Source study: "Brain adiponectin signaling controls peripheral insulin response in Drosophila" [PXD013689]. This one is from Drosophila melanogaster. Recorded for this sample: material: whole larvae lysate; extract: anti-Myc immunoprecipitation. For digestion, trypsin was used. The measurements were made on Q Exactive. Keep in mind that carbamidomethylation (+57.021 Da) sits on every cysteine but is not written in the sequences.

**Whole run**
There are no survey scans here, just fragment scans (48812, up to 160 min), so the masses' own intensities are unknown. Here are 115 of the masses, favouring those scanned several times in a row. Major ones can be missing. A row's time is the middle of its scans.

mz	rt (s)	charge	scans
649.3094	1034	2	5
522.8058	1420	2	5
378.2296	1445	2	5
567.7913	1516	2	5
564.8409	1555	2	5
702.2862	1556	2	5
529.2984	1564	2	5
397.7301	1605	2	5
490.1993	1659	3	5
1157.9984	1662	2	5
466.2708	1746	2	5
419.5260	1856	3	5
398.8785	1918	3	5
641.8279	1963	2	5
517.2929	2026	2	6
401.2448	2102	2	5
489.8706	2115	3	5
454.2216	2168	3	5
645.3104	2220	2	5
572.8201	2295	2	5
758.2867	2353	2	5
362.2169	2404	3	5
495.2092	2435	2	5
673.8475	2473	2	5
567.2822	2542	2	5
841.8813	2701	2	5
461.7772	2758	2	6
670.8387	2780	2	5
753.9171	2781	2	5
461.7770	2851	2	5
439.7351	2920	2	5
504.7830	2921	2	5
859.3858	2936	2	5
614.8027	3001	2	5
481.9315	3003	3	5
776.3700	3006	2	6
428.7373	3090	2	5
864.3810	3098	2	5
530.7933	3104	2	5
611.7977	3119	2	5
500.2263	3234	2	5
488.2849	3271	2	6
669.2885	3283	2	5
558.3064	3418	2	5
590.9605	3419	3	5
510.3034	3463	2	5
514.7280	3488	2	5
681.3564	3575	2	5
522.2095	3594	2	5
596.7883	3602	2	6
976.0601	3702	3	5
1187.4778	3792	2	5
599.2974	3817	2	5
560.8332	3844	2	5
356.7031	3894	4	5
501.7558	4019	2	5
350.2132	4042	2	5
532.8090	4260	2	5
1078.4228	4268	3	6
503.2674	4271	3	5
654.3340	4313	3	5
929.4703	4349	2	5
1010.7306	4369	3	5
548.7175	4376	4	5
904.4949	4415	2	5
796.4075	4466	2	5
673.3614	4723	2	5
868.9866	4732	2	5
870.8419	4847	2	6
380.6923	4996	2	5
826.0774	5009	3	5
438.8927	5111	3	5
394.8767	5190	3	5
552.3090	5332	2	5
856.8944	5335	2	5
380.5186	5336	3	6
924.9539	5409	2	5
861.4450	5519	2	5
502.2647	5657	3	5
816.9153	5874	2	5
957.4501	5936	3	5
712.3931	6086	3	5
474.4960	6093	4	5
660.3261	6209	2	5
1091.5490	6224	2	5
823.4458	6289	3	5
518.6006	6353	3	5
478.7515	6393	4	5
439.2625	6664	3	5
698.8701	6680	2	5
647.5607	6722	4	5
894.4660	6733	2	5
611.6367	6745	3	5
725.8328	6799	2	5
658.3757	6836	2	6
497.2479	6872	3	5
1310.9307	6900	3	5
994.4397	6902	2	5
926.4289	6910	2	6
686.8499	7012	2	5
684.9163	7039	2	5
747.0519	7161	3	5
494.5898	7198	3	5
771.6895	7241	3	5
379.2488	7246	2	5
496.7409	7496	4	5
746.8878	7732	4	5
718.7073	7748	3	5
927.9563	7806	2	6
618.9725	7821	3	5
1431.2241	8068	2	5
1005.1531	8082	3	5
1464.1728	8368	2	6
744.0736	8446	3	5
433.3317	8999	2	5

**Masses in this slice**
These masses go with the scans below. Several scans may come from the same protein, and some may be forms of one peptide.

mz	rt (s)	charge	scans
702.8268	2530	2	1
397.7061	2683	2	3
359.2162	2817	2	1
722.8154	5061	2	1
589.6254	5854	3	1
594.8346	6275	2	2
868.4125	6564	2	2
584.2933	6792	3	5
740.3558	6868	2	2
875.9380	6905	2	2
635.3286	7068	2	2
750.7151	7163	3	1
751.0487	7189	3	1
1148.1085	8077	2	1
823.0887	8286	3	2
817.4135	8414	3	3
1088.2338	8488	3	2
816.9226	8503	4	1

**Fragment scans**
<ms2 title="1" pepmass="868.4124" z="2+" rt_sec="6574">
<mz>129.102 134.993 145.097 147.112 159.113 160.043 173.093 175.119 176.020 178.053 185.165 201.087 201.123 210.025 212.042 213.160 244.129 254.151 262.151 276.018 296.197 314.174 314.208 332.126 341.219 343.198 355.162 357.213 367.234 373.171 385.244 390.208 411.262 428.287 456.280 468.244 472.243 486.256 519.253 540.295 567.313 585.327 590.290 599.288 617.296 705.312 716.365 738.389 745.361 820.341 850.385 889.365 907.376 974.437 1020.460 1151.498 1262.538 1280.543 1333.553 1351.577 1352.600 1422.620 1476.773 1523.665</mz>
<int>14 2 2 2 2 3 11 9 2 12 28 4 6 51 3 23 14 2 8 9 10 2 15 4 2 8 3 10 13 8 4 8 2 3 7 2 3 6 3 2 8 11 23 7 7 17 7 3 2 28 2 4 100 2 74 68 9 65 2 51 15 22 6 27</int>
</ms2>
Fragment matches: {"175.119": "y1 +R", "262.151": "y2 +S", "390.208": "y3 +Q", "519.253": "y4 +E", "590.290": "y5 +A", "705.312": "y6 +D", "820.341": "y7 +D", "907.376": "y8 +S", "1020.460": "y9 +L", "1151.498": "y10 +M", "1280.543": "y11 +E", "1351.577": "y12 +A", "1422.620": "y13 +A", "1523.665": "y14 +T", "213.160": "b2 +LV", "314.208": "b3 +T", "385.244": "b4 +A", "456.280": "b5 +A", "585.327": "b6 +E", "716.365": "b7 +M", "889.365": "y8-H2O", "1262.538": "y11-H2O", "296.197": "b3-H2O", "367.234": "b4-H2O", "567.313": "b6-H2O", "185.165": "a2", "428.287": "a5", "145.097": "internal TA-CO", "173.093": "internal TA", "201.087": "internal AE", "201.123": "internal VT", "244.129": "internal TAA", "332.126": "internal AEM", "343.198": "internal VTAA", "373.171": "internal TAAE"}
Best candidate: LVTAAEMLSDDAEQSR
How sure: confident, 99%
Protein: Mitochondrial translation initiation factor 3, isoform C (mIF3, A0A384ZD34)

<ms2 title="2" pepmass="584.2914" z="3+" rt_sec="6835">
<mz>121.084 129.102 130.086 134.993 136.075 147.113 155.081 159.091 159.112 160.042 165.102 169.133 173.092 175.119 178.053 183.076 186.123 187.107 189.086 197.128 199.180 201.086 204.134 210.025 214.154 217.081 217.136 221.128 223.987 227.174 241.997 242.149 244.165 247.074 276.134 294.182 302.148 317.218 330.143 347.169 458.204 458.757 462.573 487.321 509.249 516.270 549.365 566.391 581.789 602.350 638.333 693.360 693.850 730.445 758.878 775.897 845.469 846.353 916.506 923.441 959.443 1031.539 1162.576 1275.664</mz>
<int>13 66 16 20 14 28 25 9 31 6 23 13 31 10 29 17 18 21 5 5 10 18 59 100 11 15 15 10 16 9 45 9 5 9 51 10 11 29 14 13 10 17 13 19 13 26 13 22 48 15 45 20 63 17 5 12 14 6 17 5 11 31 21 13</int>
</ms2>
Fragment matches: {"147.113": "y1 +K", "204.134": "y2 +G", "317.218": "y3 +I", "159.112": "y3++", "487.321": "y5 +GI", "244.165": "y5++", "602.350": "y6 +D", "730.445": "y7 +K", "845.469": "y8 +D", "916.506": "y9 +A", "458.757": "y9++", "1031.539": "y10 +D", "516.270": "y10++", "1162.576": "y11 +M", "581.789": "y11++", "1275.664": "y12 +L", "638.333": "y12++", "775.897": "y14++ +FQ", "201.086": "b2 +EA", "129.102": "y1-H2O", "130.086": "y1-NH3", "186.123": "y2-H2O", "187.107": "y2-NH3", "693.360": "y13-H2O++", "693.850": "y13-NH3++", "183.076": "b2-H2O", "330.143": "b3-H2O", "458.204": "b4-H2O", "173.092": "a2", "199.180": "internal II-CO", "214.154": "internal QL-CO", "227.174": "internal II", "242.149": "internal QL", "247.074": "internal MD", "276.134": "internal FQ", "347.169": "internal AFQ"}
Best candidate: EAFQLMDADKDGIIGK
How sure: confident, 99%
Protein: Myosin regulatory light chain 2 (Mlc2, P18432)

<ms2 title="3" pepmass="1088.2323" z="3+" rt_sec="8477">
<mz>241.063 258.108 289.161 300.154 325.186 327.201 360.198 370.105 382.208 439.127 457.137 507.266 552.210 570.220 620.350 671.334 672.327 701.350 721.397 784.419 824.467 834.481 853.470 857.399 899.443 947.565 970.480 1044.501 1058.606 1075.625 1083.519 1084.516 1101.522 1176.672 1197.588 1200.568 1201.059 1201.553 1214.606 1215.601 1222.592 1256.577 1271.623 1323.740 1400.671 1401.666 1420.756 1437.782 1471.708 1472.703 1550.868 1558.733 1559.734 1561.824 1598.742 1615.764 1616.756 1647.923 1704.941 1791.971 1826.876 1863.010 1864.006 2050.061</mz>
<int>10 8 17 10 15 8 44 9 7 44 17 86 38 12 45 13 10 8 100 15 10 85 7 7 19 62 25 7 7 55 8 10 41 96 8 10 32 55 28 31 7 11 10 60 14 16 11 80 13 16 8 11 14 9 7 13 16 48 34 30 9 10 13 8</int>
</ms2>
Fragment matches: {"289.161": "y2 +NR", "360.198": "y3 +A", "507.266": "y4 +F", "620.350": "y5 +L", "721.397": "y6 +T", "834.481": "y7 +L", "947.565": "y8 +L", "1075.625": "y9 +Q", "1176.672": "y10 +T", "1323.740": "y11 +F", "1437.782": "y12 +N", "1550.868": "y13 +I", "1647.923": "y14 +P", "824.467": "y14++", "1704.941": "y15 +G", "1791.971": "y16 +S", "1863.010": "y17 +A", "671.334": "b6", "784.419": "b7 +L", "899.443": "b8 +D", "970.480": "b9 +A", "1101.522": "b10 +M", "1214.606": "b11 +L", "1271.623": "b12 +G", "1400.671": "b13 +E", "1471.708": "b14 +A", "1558.733": "b15 +S", "1615.764": "b16 +G", "1058.606": "y9-NH3", "1420.756": "y12-NH3", "1083.519": "b10-H2O", "1197.588": "b11-NH3", "1598.742": "b16-NH3", "258.108": "internal GEA", "300.154": "internal LDA", "325.186": "internal PIN", "382.208": "internal GPIN", "1084.516": "b10-H2O M+1", "1215.601": "b11 M+1", "1401.666": "b13 M+1", "1472.703": "b14 M+1", "1559.734": "b15 M+1", "1616.756": "b16 M+1", "1864.006": "y17 M+1"}
Best candidate: IANDKELDAMLGEASGPINFTQLLTLFANR
How sure: confident, 99%
Protein: Myosin regulatory light chain 2 (Mlc2, P18432)

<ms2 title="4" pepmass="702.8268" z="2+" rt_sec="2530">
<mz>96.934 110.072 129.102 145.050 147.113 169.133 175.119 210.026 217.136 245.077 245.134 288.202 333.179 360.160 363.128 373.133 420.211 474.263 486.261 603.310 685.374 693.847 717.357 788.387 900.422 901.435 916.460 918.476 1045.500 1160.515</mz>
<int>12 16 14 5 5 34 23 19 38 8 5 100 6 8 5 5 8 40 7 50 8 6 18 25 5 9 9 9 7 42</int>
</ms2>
Fragment matches: {"147.113": "y1 +K", "603.310": "y6", "717.357": "y7 +N", "788.387": "y8 +A", "916.460": "y9 +Q", "1045.500": "y10 +E", "1160.515": "y11 +D", "245.134": "b2 +IM", "360.160": "b3 +D", "129.102": "y1-H2O", "217.136": "a2"}
Best candidate: IMDEQANPSNSAK
How sure: confident, 99%
Protein: Nucleolar protein 10 (l(2)34Fd, Q9V3P2)

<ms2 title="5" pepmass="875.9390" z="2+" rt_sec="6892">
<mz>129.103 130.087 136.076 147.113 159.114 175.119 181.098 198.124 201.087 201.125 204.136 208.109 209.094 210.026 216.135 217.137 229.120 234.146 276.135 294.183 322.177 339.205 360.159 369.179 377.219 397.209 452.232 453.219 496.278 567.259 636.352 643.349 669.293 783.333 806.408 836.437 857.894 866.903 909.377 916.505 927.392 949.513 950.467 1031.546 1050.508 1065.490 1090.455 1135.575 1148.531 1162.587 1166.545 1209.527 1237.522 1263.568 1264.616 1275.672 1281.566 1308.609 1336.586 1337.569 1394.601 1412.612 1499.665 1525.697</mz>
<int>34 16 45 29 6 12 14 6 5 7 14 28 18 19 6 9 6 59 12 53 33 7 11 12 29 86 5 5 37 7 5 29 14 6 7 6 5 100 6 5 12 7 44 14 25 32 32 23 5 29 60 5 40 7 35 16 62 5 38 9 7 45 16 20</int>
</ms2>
Same neutral mass as scan 2, at another charge. The peaks in common include that scan's b2, y1, y2, y9, y10, y11 and y12.
Fragment matches: {"147.113": "y1 +K", "204.136": "y2 +G", "916.505": "y9", "1031.546": "y10 +D", "1162.587": "y11 +M", "1275.672": "y12 +L", "201.087": "b2 +EA", "129.103": "y1-H2O", "130.087": "y1-NH3"}
Best candidate: EAFQLMDADKDGIIGK
How sure: fairly confident, 90%
Protein: Myosin regulatory light chain 2 (Mlc2, P18432)

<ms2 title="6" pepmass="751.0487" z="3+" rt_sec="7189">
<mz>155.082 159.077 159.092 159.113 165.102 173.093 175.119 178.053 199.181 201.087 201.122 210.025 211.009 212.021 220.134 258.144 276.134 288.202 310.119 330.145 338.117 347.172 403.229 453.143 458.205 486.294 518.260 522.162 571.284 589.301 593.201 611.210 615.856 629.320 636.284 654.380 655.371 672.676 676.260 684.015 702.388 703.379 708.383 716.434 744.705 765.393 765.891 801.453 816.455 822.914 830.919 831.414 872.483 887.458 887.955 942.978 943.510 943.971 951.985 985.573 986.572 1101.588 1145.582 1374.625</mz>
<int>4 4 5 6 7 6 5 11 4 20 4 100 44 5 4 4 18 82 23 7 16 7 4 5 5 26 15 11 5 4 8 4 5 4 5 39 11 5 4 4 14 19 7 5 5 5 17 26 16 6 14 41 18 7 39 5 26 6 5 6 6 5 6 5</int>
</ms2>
Fragment matches: {"175.119": "y1 +R", "288.202": "y2 +L", "403.229": "y3 +D", "518.260": "y4 +N[Deamidated]", "703.379": "y6 +GK", "816.455": "y7 +I", "986.572": "y9 +GI", "1101.588": "y10 +D", "708.383": "y13++ +ADK", "765.891": "y14++ +D", "831.414": "y15++ +M", "887.955": "y16++ +L", "951.985": "y17++ +Q", "684.015": "y18+++ +F", "201.087": "b2 +EA", "589.301": "b5 +FQL", "629.320": "y5-NH3", "822.914": "y15-NH3++", "942.978": "y17-H2O++", "330.145": "b3-H2O", "458.205": "b4-H2O", "571.284": "b5-H2O", "173.093": "a2", "744.705": "precursor-H2O+++", "347.172": "internal AFQ"}
Best candidate: EAFQLMDADKDGIIGKN[Deamidated]DLR as its M+1 isotope
How sure: fairly confident, 90%
Protein: Myosin regulatory light chain 2 (Mlc2, P18432)

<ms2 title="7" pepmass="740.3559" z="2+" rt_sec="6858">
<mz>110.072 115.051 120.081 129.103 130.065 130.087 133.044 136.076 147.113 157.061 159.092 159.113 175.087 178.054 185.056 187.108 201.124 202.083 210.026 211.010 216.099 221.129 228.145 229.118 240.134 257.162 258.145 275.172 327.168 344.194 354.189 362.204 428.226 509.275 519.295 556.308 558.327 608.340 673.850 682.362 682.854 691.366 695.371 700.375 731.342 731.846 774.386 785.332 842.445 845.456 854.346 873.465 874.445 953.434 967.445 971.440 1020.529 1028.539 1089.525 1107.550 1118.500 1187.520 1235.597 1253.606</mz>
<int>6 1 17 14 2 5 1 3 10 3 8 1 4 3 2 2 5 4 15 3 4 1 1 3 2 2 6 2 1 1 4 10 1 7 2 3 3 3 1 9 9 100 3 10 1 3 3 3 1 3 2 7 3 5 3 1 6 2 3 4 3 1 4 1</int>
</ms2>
Fragment matches: {"147.113": "y1 +K", "275.172": "y2 +Q", "362.204": "y3 +S", "509.275": "y4 +F", "608.340": "y5 +V", "695.371": "y6 +S", "842.445": "y7 +F", "1028.539": "y9 +SV", "228.145": "b2 +RA", "785.332": "b7", "971.440": "b9 +SV", "1118.500": "b10 +F", "129.103": "y1-H2O", "130.087": "y1-NH3", "257.162": "y2-H2O", "258.145": "y2-NH3", "344.194": "y3-H2O", "354.189": "b4-H3PO4", "774.386": "b8-H3PO4", "854.346": "b8-H2O", "873.465": "b9-H3PO4", "953.434": "b9-H2O", "1020.529": "b10-H3PO4", "1107.550": "b11-H3PO4", "1187.520": "b11-H2O", "691.366": "precursor-H3PO4++", "731.342": "precursor-H2O++", "731.846": "precursor-NH3++", "159.113": "internal SV-CO", "187.108": "internal SV", "216.099": "internal SQ", "120.081": "immonium F"}
Best candidate: RAGS[Phospho]SVFSVFSQK
How sure: fairly confident, 95%
Protein: Myosin regulatory light chain 2 (Mlc2, P18432)

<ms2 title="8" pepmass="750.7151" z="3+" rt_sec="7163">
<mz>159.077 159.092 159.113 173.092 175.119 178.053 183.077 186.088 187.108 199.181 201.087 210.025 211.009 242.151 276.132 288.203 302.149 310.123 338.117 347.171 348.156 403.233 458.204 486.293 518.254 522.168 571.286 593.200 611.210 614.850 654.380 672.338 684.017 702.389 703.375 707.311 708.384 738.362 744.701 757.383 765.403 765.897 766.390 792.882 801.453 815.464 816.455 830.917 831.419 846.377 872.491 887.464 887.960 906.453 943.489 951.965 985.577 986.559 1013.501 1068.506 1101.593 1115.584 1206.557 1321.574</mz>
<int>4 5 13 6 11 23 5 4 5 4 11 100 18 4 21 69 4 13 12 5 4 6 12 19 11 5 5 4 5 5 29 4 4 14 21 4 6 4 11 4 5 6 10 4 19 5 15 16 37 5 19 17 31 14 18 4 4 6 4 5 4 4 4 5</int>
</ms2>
Fragment matches: {"175.119": "y1 +R", "288.203": "y2 +L", "403.233": "y3 +D", "702.389": "y6 +GKN", "815.464": "y7 +I", "985.577": "y9 +GI", "614.850": "y11++ +KD", "765.403": "y14++ +DAD", "830.917": "y15++ +M", "887.464": "y16++ +L", "201.087": "b2 +EA", "348.156": "b3 +F", "1321.574": "b12", "183.077": "b2-H2O", "458.204": "b4-H2O", "571.286": "b5-H2O", "173.092": "a2", "744.701": "precursor-NH3+++", "347.171": "internal AFQ", "831.419": "y15++ M+1", "887.960": "y16++ M+1"}
Best candidate: EAFQLMDADKDGIIGKNDLR as its M+1 isotope
How sure: leaning, 80%
Other contenders: EAFQLMDADKDGIIGKN[Deamidated]DLR (doubtful, 15%)
Either deamidation, or the instrument picked a heavier isotope.
Protein: Myosin regulatory light chain 2 (Mlc2, P18432)

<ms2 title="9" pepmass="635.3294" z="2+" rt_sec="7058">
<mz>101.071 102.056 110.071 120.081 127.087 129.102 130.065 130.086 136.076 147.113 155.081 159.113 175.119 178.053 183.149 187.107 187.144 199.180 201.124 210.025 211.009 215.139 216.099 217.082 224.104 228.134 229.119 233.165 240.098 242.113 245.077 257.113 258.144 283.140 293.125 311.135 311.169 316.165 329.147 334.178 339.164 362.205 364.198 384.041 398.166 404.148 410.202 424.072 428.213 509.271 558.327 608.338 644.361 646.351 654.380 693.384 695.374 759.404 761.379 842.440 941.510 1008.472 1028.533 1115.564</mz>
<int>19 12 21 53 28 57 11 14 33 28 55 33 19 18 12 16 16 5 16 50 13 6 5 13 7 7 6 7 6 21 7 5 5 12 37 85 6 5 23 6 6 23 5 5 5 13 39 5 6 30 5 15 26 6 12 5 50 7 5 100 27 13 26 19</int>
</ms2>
Relative to scan 7, this peptide measures about 210.05 Da lighter. Recurring here: that scan's y1, y3, y4, y5, y6, y7 and y9. Moved by the same mass: scan 7's b9 to 761.379 (b8 here).
Fragment matches: {"147.113": "y1 +K", "362.205": "y3 +SQ", "509.271": "y4 +F", "608.338": "y5 +V", "695.374": "y6 +S", "842.440": "y7 +F", "941.510": "y8 +V", "1028.533": "y9 +S", "1115.564": "y10 +S", "155.081": "b2 +[Delta:H(2)C(2)]-AG", "242.113": "b3 +S", "329.147": "b4 +S", "428.213": "b5 +V", "761.379": "b8 +FSV", "129.102": "y1-H2O", "130.086": "y1-NH3", "258.144": "y2-NH3", "224.104": "b3-H2O", "311.135": "b4-H2O", "410.202": "b5-H2O", "127.087": "a2", "159.113": "internal SV-CO", "187.107": "internal SV", "216.099": "internal SQ", "316.165": "internal SVF-H2O", "334.178": "internal SVF", "101.071": "immonium Q", "120.081": "immonium F"}
Best candidate: [Delta:H(2)C(2)]-AGSSVFSVFSQK
How sure: fairly confident, 90%
Protein: Myosin regulatory light chain 2 (Mlc2, P18432)

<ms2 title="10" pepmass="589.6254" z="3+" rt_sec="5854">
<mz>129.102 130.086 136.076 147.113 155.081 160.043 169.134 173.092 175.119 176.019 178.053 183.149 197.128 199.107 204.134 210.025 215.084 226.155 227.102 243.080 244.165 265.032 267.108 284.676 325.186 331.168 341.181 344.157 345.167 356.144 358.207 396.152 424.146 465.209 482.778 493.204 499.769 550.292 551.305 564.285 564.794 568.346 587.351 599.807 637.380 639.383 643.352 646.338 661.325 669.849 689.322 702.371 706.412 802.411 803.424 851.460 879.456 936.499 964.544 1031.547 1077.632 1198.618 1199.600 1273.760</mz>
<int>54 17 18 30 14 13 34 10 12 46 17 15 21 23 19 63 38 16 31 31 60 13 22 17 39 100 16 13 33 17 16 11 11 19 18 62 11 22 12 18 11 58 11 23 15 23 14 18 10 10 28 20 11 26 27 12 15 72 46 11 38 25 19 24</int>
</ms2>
Relative to scan 5, the neutral mass is about 15.99 Da heavier. Shared peaks include scan 5's y1, y2 and y10.
Fragment matches: {"147.113": "y1 +K", "204.134": "y2 +G", "244.165": "y5++ +GII", "1031.547": "y10", "646.338": "y12++ +LM[Oxidation]", "129.102": "y1-H2O", "130.086": "y1-NH3", "173.092": "a2"}
Best candidate: EAFQLM[Oxidation]DADKDGIIGK
How sure: fairly confident, 90%
Protein: Myosin regulatory light chain 2 (Mlc2, P18432)

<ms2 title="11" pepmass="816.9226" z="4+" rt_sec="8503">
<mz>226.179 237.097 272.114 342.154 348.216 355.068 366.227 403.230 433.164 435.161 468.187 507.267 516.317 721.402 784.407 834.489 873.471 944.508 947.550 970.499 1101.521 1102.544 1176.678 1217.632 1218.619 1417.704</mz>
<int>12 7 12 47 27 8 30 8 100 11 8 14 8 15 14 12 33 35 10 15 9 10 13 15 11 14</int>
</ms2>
Fragment matches: {"507.267": "y4", "721.402": "y6 +TL", "834.489": "y7 +L", "947.550": "y8 +L", "1176.678": "y10 +TQ", "784.407": "b7", "970.499": "b9 +DA", "1101.521": "b10 +M"}
Best candidate: IANDKELDAMLGEASGPIN[Deamidated]FTQLLTLFANR as its M+1 isotope
How sure: leaning, 65%
Other contenders: IANDKELDAMLGEASGPINFTQLLTLFANR as its M+2 isotope (doubtful, 20%)
Either deamidation, or the instrument picked a heavier isotope.
Protein: Myosin regulatory light chain 2 (Mlc2, P18432)

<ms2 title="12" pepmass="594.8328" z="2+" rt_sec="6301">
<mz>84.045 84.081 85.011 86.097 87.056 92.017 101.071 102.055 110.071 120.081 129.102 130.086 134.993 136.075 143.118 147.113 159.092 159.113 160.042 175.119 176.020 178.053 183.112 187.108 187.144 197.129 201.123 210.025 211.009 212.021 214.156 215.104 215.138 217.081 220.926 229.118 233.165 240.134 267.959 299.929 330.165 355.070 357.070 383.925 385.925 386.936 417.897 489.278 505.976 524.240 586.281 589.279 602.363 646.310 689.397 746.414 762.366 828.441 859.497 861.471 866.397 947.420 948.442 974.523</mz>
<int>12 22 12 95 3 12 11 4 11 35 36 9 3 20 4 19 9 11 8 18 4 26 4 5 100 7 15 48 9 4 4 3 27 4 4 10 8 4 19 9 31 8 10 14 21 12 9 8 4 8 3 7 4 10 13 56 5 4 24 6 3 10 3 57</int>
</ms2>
Fragment matches: {"175.119": "y1 +R", "489.278": "y4 +QSV", "602.363": "y5 +L", "689.397": "y6 +S", "746.414": "y7 +G", "859.497": "y8 +L", "974.523": "y9 +D", "215.138": "b2 +TL", "330.165": "b3 +D", "828.441": "b8", "197.129": "b2-H2O", "187.144": "a2", "159.113": "internal SV-CO", "183.112": "internal SL-H2O", "187.108": "internal SV", "201.123": "internal SL", "229.118": "internal LD", "84.045": "immonium Q-NH3", "86.097": "immonium L/I", "101.071": "immonium Q"}
Best candidate: TLDLGSLQSVR
How sure: confident, 99%
Protein: RE73495p (B3DNM5)

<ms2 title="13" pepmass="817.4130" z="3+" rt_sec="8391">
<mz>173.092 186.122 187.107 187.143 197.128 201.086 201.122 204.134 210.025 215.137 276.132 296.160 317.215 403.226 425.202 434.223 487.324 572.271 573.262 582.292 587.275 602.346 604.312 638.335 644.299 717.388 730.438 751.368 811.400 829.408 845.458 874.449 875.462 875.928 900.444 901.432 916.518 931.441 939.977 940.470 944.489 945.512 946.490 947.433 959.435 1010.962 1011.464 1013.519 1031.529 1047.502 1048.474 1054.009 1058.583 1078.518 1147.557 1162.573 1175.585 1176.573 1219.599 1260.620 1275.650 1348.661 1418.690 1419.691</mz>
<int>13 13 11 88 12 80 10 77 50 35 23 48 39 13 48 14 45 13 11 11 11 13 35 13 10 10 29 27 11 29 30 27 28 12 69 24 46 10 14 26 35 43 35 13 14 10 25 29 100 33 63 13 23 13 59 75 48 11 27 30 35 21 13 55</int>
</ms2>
Relative to scan 5, the neutral mass is about 699.35 Da heavier. Recurring here: scan 5's y2, y9, y10, y11 and y12. Moved by the same mass: scan 5's b2 to 900.444 (b8 here).
Fragment matches: {"204.134": "y2 +GK", "317.215": "y3 +I", "487.324": "y5 +GI", "602.346": "y6 +D", "730.438": "y7 +K", "845.458": "y8 +D", "916.518": "y9 +A", "1031.529": "y10 +D", "1162.573": "y11 +M", "1275.650": "y12 +L", "638.335": "y12++", "875.928": "y16++", "939.977": "y17++ +K", "1013.519": "y18++ +F", "296.160": "b3 +[Gln->pyro-Glu]-QIA", "425.202": "b4 +E", "572.271": "b5 +F", "829.408": "b7 +KE", "900.444": "b8 +A", "1047.502": "b9 +F", "1175.585": "b10 +Q", "1419.691": "b12 +LM", "1010.962": "b18++", "186.122": "y2-H2O", "187.107": "y2-NH3", "197.128": "a2", "811.400": "precursor-H2O+++", "173.092": "internal AE-CO", "201.086": "internal AE", "276.132": "internal FQ"}
Best candidate: [Gln->pyro-Glu]-QIAEFKEAFQLMDADKDGIIGK
How sure: confident, 99%
Protein: Myosin regulatory light chain 2 (Mlc2, P18432)

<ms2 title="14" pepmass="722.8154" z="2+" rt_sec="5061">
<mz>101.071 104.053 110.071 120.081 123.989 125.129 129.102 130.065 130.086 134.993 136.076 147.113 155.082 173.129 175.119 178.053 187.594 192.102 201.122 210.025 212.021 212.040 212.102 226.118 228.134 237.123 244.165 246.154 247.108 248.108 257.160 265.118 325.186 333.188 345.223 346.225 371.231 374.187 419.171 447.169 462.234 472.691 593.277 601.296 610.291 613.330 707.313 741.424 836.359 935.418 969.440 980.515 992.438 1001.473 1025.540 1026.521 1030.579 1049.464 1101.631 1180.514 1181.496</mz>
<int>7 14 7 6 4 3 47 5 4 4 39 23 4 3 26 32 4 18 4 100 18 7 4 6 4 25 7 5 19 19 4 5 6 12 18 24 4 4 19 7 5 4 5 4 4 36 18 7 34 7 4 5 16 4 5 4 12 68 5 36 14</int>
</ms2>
Fragment matches: {"175.119": "y1 +R", "246.154": "y2 +A", "333.188": "y3 +S", "462.234": "y4 +E", "593.277": "y5 +M", "707.313": "y6 +N", "836.359": "y7 +E", "935.418": "y8 +V", "992.438": "y9 +G", "1049.464": "y10 +G", "1180.514": "y11 +M", "265.118": "b2 +YT", "247.108": "b2-H2O", "237.123": "a2", "104.053": "immonium M", "136.076": "immonium Y"}
Best candidate: YTMGGVENMESAR
How sure: confident, 99%
Protein: ER membrane protein complex subunit 2 (EMC2A, Q8SZM8)

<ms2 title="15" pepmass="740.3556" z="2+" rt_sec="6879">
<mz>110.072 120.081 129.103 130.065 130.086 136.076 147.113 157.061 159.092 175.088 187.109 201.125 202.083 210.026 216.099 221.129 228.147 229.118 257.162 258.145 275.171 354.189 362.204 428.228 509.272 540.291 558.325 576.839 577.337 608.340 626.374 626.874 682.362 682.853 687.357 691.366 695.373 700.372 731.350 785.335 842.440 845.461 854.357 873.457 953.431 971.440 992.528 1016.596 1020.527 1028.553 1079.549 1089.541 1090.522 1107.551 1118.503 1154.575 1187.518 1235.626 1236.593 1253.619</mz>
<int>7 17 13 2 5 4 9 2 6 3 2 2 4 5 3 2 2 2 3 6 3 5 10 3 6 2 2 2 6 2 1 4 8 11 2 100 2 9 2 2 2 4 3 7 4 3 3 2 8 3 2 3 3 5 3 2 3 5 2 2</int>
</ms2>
Same precursor as scan 7 and at about the same time. Recurring here: scan 7's y1, y2, y3, y4, y5, y6, y7 and y9.
Fragment matches: {"147.113": "y1 +K", "275.171": "y2 +Q", "362.204": "y3 +S", "509.272": "y4 +F", "608.340": "y5 +V", "695.373": "y6 +S", "842.440": "y7 +F", "1028.553": "y9 +SV", "228.147": "b2 +RA", "785.335": "b7", "971.440": "b9 +SV", "1118.503": "b10 +F", "129.103": "y1-H2O", "130.086": "y1-NH3", "257.162": "y2-H2O", "258.145": "y2-NH3", "1154.575": "y11-H3PO4", "354.189": "b4-H3PO4", "540.291": "b6-H3PO4", "687.357": "b7-H3PO4", "854.357": "b8-H2O", "873.457": "b9-H3PO4", "953.431": "b9-H2O", "1020.527": "b10-H3PO4", "1107.551": "b11-H3PO4", "1187.518": "b11-H2O", "1235.626": "b12-H3PO4", "691.366": "precursor-H3PO4++", "731.350": "precursor-H2O++", "187.109": "internal SV", "216.099": "internal SQ", "120.081": "immonium F"}
Best candidate: RAGS[Phospho]SVFSVFSQK
How sure: fairly confident, 85%
Other contenders: RAGSS[Phospho]VFSVFSQK (doubtful, 10%)
The fragments leave the site open.
Protein: Myosin regulatory light chain 2 (Mlc2, P18432)

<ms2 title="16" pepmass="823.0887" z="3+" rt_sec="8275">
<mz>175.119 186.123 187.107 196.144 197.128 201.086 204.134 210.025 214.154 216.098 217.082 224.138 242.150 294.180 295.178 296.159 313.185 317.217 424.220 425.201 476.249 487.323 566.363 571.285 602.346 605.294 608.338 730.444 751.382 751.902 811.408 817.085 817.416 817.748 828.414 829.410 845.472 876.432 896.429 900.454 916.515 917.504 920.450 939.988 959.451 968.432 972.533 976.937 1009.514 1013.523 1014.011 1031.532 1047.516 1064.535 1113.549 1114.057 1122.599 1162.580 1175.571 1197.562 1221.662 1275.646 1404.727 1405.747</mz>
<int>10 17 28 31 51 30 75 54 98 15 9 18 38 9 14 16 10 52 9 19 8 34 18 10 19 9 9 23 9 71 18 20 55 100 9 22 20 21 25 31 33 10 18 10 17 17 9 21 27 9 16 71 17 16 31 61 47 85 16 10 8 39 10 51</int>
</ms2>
Against scan 13, this peptide measures about 17.03 Da heavier. Recurring here: that scan's y7, y8, y9, y10, y11, y12, y17++ and y18++. Moved by the same mass: scan 13's b3 to 313.185, b9 to 1064.535.
Fragment matches: {"204.134": "y2 +GK", "317.217": "y3 +I", "487.323": "y5 +GI", "602.346": "y6 +D", "730.444": "y7 +K", "845.472": "y8 +D", "916.515": "y9 +A", "1031.532": "y10 +D", "1162.580": "y11 +M", "1275.646": "y12 +L", "811.408": "y15++ +AFQ", "939.988": "y17++ +KE", "1013.523": "y18++ +F", "1113.549": "y20++ +AE", "242.150": "b2 +QI", "313.185": "b3 +A", "1064.535": "b9", "186.123": "y2-H2O", "187.107": "y2-NH3", "224.138": "b2-H2O", "295.178": "b3-H2O", "296.159": "b3-NH3", "424.220": "b4-H2O", "425.201": "b4-NH3", "571.285": "b5-H2O", "828.414": "b7-H2O", "829.410": "b7-NH3", "900.454": "b8-NH3", "1047.516": "b9-NH3", "1175.571": "b10-NH3", "214.154": "a2", "817.085": "precursor-H2O+++", "817.416": "precursor-NH3+++", "201.086": "internal AE", "476.249": "internal AEFK", "817.748": "precursor-NH3+++ M+1", "1114.057": "y20++ M+1"}
Best candidate: QIAEFKEAFQLMDADKDGIIGK
How sure: confident, 99%
Protein: Myosin regulatory light chain 2 (Mlc2, P18432)

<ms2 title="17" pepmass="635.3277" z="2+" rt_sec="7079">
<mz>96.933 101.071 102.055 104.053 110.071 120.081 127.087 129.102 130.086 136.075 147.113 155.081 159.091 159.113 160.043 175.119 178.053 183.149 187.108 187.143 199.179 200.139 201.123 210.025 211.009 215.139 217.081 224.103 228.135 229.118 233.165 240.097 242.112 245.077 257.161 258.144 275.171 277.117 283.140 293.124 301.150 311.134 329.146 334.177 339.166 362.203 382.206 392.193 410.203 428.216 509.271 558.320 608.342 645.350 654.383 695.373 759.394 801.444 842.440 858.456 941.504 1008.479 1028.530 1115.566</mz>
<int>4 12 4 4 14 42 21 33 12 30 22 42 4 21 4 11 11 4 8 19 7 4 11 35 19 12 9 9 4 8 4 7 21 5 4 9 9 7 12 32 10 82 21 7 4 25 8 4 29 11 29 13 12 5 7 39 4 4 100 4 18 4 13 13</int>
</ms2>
Same precursor as scan 9 and at about the same time. The peaks in common include that scan's y3, y4, y5, y6, y7, y8, y9 and y10.
Fragment matches: {"147.113": "y1 +K", "275.171": "y2 +Q", "362.203": "y3 +S", "509.271": "y4 +F", "608.342": "y5 +V", "695.373": "y6 +S", "842.440": "y7 +F", "941.504": "y8 +V", "1028.530": "y9 +S", "1115.566": "y10 +S", "155.081": "b2 +[Delta:H(2)C(2)]-AG", "242.112": "b3 +S", "329.146": "b4 +S", "428.216": "b5 +V", "129.102": "y1-H2O", "130.086": "y1-NH3", "257.161": "y2-H2O", "258.144": "y2-NH3", "224.103": "b3-H2O", "311.134": "b4-H2O", "410.203": "b5-H2O", "127.087": "a2", "301.150": "a4", "159.113": "internal SV-CO", "187.108": "internal SV", "334.177": "internal SVF", "101.071": "immonium Q", "120.081": "immonium F"}
Best candidate: [Delta:H(2)C(2)]-AGSSVFSVFSQK
How sure: fairly confident, 85%
Protein: Myosin regulatory light chain 2 (Mlc2, P18432)

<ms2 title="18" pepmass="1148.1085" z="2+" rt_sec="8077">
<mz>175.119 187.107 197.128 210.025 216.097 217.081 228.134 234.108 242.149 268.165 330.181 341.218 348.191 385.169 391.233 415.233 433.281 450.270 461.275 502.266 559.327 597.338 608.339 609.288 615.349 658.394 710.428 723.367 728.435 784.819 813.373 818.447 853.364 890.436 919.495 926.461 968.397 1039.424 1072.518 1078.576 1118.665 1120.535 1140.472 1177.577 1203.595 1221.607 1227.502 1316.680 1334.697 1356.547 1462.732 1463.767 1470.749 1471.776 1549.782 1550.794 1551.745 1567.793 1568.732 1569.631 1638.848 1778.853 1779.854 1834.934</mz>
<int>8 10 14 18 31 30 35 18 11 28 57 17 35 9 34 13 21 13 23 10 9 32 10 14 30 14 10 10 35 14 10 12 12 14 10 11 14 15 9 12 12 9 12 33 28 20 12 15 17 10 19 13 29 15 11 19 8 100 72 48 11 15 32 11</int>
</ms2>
Fragment matches: {"234.108": "y2 +QS", "1177.577": "y12", "1470.749": "y15 +PPV", "1567.793": "y16 +P", "1638.848": "y17 +A", "1834.934": "y19 +PV", "348.191": "b3 +FSI", "461.275": "b4 +I", "728.435": "b7 +PVA", "1118.665": "b11", "216.097": "y2-H2O", "217.081": "y2-NH3", "1549.782": "y16-H2O", "1550.794": "y16-NH3", "330.181": "b3-H2O", "710.428": "b7-H2O", "433.281": "a4", "268.165": "internal PVA", "391.233": "internal PPPV", "559.327": "internal PVAPPP"}
Best candidate: FSIIPVAPPPVPASTATSNTIQS
How sure: fairly confident, 90%
Protein: Mitochondrial translation initiation factor 3, isoform C (mIF3, A0A384ZD34)

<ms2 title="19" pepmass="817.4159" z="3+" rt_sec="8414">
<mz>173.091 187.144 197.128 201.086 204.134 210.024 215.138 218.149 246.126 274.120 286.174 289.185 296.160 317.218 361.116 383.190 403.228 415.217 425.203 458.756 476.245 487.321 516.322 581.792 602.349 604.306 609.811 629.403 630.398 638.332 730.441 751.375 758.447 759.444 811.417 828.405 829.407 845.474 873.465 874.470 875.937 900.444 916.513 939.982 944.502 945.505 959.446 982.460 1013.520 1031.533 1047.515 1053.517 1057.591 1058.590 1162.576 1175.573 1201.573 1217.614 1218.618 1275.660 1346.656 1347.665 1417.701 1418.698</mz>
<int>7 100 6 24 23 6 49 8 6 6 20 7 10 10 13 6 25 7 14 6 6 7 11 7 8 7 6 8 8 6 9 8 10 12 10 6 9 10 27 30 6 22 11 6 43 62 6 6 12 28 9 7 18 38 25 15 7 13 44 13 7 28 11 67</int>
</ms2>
The same precursor as scan 13 and at about the same time. The peaks in common include scan 13's y9, y10, y11, y12, y12++, y16++, y17++ and y18++.
Fragment matches: {"204.134": "y2 +GK", "317.218": "y3 +I", "487.321": "y5 +GI", "602.349": "y6 +D", "730.441": "y7 +K", "845.474": "y8 +D", "916.513": "y9 +A", "458.756": "y9++", "1031.533": "y10 +D", "1162.576": "y11 +M", "581.792": "y11++", "1275.660": "y12 +L", "638.332": "y12++", "811.417": "y15++ +AFQ", "875.937": "y16++ +E", "939.982": "y17++ +K", "1013.520": "y18++ +F", "296.160": "b3 +[Gln->pyro-Glu]-QIA", "425.203": "b4 +E", "829.407": "b7 +FKE", "900.444": "b8 +A", "1047.515": "b9 +F", "1175.573": "b10 +Q", "982.460": "b17++", "197.128": "a2"}
Best candidate: [Gln->pyro-Glu]-QIAEFKEAFQLMDADKDGIIGK
How sure: confident, 99%
Protein: Myosin regulatory light chain 2 (Mlc2, P18432)

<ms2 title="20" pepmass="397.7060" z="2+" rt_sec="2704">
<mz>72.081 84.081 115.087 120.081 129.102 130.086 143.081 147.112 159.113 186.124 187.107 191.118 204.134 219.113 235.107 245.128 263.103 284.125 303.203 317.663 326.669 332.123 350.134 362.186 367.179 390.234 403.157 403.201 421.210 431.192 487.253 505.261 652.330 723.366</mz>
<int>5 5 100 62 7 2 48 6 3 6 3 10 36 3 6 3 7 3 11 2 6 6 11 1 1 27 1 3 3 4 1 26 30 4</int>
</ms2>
Fragment matches: {"147.112": "y1 +K", "204.134": "y2 +G", "303.203": "y3 +V", "390.234": "y4 +S", "505.261": "y5 +D", "652.330": "y6 +F", "326.669": "y6++", "723.366": "y7 +A", "362.186": "y7++", "143.081": "b2 +AA", "129.102": "y1-H2O", "130.086": "y1-NH3", "186.124": "y2-H2O", "187.107": "y2-NH3", "487.253": "y5-H2O", "317.663": "y6-H2O++", "115.087": "a2", "191.118": "internal AF-CO", "219.113": "internal AF", "235.107": "internal FD-CO", "263.103": "internal FD", "332.123": "internal FDS-H2O", "350.134": "internal FDS", "72.081": "immonium V", "84.081": "immonium K-NH3", "120.081": "immonium F"}
Best candidate: AAFDSVGK
How sure: confident, 99%
Protein: Myosin regulatory light chain 2 (Mlc2, P18432)

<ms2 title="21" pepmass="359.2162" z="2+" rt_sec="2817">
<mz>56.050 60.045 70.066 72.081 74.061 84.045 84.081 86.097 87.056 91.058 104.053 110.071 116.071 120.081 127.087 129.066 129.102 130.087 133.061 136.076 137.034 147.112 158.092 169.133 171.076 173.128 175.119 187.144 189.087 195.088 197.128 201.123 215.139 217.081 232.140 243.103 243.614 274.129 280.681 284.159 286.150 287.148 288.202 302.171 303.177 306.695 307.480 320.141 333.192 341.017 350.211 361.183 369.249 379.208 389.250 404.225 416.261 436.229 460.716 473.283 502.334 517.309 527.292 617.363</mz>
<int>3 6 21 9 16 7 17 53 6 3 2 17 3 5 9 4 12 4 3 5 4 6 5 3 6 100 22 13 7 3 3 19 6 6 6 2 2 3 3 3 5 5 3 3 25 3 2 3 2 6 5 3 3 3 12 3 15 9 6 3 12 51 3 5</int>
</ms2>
Fragment matches: {"175.119": "y1 +R", "303.177": "y3 +GA", "416.261": "y4 +I", "517.309": "y5 +T", "201.123": "b2 +SL", "302.171": "b3 +T", "158.092": "y1-NH3", "286.150": "y3-NH3", "306.695": "y6-H2O++", "284.159": "b3-H2O", "60.045": "a1", "173.128": "a2", "350.211": "precursor-H2O++", "129.066": "internal GA", "187.144": "internal LT-CO", "197.128": "internal LT-H2O", "215.139": "internal LT", "74.061": "immonium T", "86.097": "immonium L/I"}
Best candidate: SLTIGAR
How sure: fairly confident, 95%
Protein: Mitochondrial translation initiation factor 3, isoform C (mIF3, A0A384ZD34)

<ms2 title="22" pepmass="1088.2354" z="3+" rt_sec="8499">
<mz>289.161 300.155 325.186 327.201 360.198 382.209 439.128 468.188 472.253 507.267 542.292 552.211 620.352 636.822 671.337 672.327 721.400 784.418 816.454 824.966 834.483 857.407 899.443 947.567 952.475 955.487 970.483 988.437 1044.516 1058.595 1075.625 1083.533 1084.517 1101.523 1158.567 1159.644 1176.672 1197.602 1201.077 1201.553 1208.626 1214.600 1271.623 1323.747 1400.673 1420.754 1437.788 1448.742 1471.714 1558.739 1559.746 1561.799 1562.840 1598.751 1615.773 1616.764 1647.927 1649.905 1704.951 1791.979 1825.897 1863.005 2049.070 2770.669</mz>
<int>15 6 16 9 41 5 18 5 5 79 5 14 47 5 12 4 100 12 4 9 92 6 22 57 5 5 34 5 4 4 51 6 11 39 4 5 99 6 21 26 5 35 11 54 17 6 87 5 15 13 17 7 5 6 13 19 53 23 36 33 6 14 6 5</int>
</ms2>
The same precursor as scan 3 and at about the same time. The peaks in common include scan 3's y9, y10, y11, y12, y14, y15, y16 and y17.
Fragment matches: {"289.161": "y2 +NR", "360.198": "y3 +A", "507.267": "y4 +F", "620.352": "y5 +L", "721.400": "y6 +T", "834.483": "y7 +L", "947.567": "y8 +L", "1075.625": "y9 +Q", "1176.672": "y10 +T", "1323.747": "y11 +F", "1437.788": "y12 +N", "1647.927": "y14 +PI", "1704.951": "y15 +G", "1791.979": "y16 +S", "1863.005": "y17 +A", "2049.070": "y19 +GE", "542.292": "b5", "671.337": "b6 +E", "784.418": "b7 +L", "899.443": "b8 +D", "970.483": "b9 +A", "1101.523": "b10 +M", "1214.600": "b11 +L", "1271.623": "b12 +G", "1400.673": "b13 +E", "1471.714": "b14 +A", "1558.739": "b15 +S", "1615.773": "b16 +G", "1825.897": "b18 +PI", "1158.567": "b22++", "1058.595": "y9-NH3", "1159.644": "y10-NH3", "1420.754": "y12-NH3", "952.475": "b9-H2O", "1598.751": "b16-NH3", "300.155": "internal LDA", "325.186": "internal PIN", "382.209": "internal GPIN", "472.253": "internal PINF", "1559.746": "b15 M+1", "1616.764": "b16 M+1"}
Best candidate: IANDKELDAMLGEASGPINFTQLLTLFANR
How sure: confident, 99%
Protein: Myosin regulatory light chain 2 (Mlc2, P18432)

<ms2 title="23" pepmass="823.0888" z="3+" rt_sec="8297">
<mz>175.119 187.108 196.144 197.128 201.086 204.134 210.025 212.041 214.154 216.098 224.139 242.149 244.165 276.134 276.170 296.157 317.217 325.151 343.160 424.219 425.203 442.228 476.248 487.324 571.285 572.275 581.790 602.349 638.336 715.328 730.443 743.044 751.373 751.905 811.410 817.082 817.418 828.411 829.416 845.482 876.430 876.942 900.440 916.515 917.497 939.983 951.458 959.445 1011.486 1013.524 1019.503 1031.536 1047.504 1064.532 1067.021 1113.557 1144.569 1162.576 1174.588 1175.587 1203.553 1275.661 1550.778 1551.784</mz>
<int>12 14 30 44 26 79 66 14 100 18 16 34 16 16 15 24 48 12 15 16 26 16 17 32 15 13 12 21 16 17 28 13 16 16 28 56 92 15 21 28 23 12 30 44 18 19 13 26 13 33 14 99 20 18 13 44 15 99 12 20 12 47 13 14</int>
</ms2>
The same precursor as scan 16 and at about the same time. Recurring here: that scan's y9, y10, y11, y12, y15++, y17++, y18++ and y20++.
Fragment matches: {"204.134": "y2 +GK", "317.217": "y3 +I", "487.324": "y5 +GI", "244.165": "y5++", "602.349": "y6 +D", "730.443": "y7 +K", "845.482": "y8 +D", "916.515": "y9 +A", "1031.536": "y10 +D", "1162.576": "y11 +M", "581.790": "y11++", "1275.661": "y12 +L", "638.336": "y12++", "1550.778": "y14 +FQ", "811.410": "y15++ +A", "939.983": "y17++ +KE", "1013.524": "y18++ +F", "1113.557": "y20++ +AE", "242.149": "b2 +QI", "442.228": "b4 +AE", "1064.532": "b9", "187.108": "y2-NH3", "1144.569": "y11-H2O", "224.139": "b2-H2O", "296.157": "b3-NH3", "424.219": "b4-H2O", "425.203": "b4-NH3", "571.285": "b5-H2O", "572.275": "b5-NH3", "829.416": "b7-NH3", "900.440": "b8-NH3", "1047.504": "b9-NH3", "1174.588": "b10-H2O", "1067.021": "b19-H2O++", "214.154": "a2", "817.082": "precursor-H2O+++", "817.418": "precursor-NH3+++", "201.086": "internal AE", "276.134": "internal FQ", "276.170": "internal FK", "476.248": "internal AEFK", "1551.784": "y14 M+1"}
Best candidate: QIAEFKEAFQLMDADKDGIIGK
How sure: confident, 99%
Protein: Myosin regulatory light chain 2 (Mlc2, P18432)

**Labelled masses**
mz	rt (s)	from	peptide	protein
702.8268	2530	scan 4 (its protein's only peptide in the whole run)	IMDEQANPSNSAK	l(2)34Fd (rests on one peptide)
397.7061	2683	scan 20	AAFDSVGK	Mlc2
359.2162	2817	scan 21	SLTIGAR	mIF3
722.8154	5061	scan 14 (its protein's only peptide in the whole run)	YTMGGVENMESAR	EMC2A (rests on one peptide)
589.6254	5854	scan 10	EAFQLM[Oxidation]DADKDGIIGK	Mlc2
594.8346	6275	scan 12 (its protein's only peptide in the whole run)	TLDLGSLQSVR	RE73495p (B3DNM5) (rests on one peptide)
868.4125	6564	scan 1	LVTAAEMLSDDAEQSR	mIF3
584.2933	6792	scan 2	EAFQLMDADKDGIIGK	Mlc2
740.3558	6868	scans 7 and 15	RAGS[Phospho]SVFSVFSQK	Mlc2
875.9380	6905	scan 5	EAFQLMDADKDGIIGK	Mlc2
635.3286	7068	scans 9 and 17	[Delta:H(2)C(2)]-AGSSVFSVFSQK	Mlc2
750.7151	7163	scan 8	EAFQLMDADKDGIIGKNDLR as its M+1 isotope (uncertain)	Mlc2
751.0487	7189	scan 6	EAFQLMDADKDGIIGKN[Deamidated]DLR as its M+1 isotope	Mlc2
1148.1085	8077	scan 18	FSIIPVAPPPVPASTATSNTIQS	mIF3
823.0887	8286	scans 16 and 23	QIAEFKEAFQLMDADKDGIIGK	Mlc2
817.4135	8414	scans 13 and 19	[Gln->pyro-Glu]-QIAEFKEAFQLMDADKDGIIGK	Mlc2
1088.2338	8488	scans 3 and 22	IANDKELDAMLGEASGPINFTQLLTLFANR	Mlc2
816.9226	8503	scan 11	IANDKELDAMLGEASGPIN[Deamidated]FTQLLTLFANR as its M+1 isotope (uncertain)	Mlc2

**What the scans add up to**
- Scans 1, 18 and 21: 3 peptides of Mitochondrial translation initiation factor 3, isoform C (mIF3, A0A384ZD34). These scans cover residues 104-119, 133-139 and 210-232 of its 341 residues.
- Scans 2, 3, 5, 6, 7, 8, 9, 10, 11, 13, 15, 16, 17, 19, 20, 22 and 23: 7 peptides of Myosin regulatory light chain 2 (Mlc2, P18432). These scans cover residues 63-139 of its 222 residues.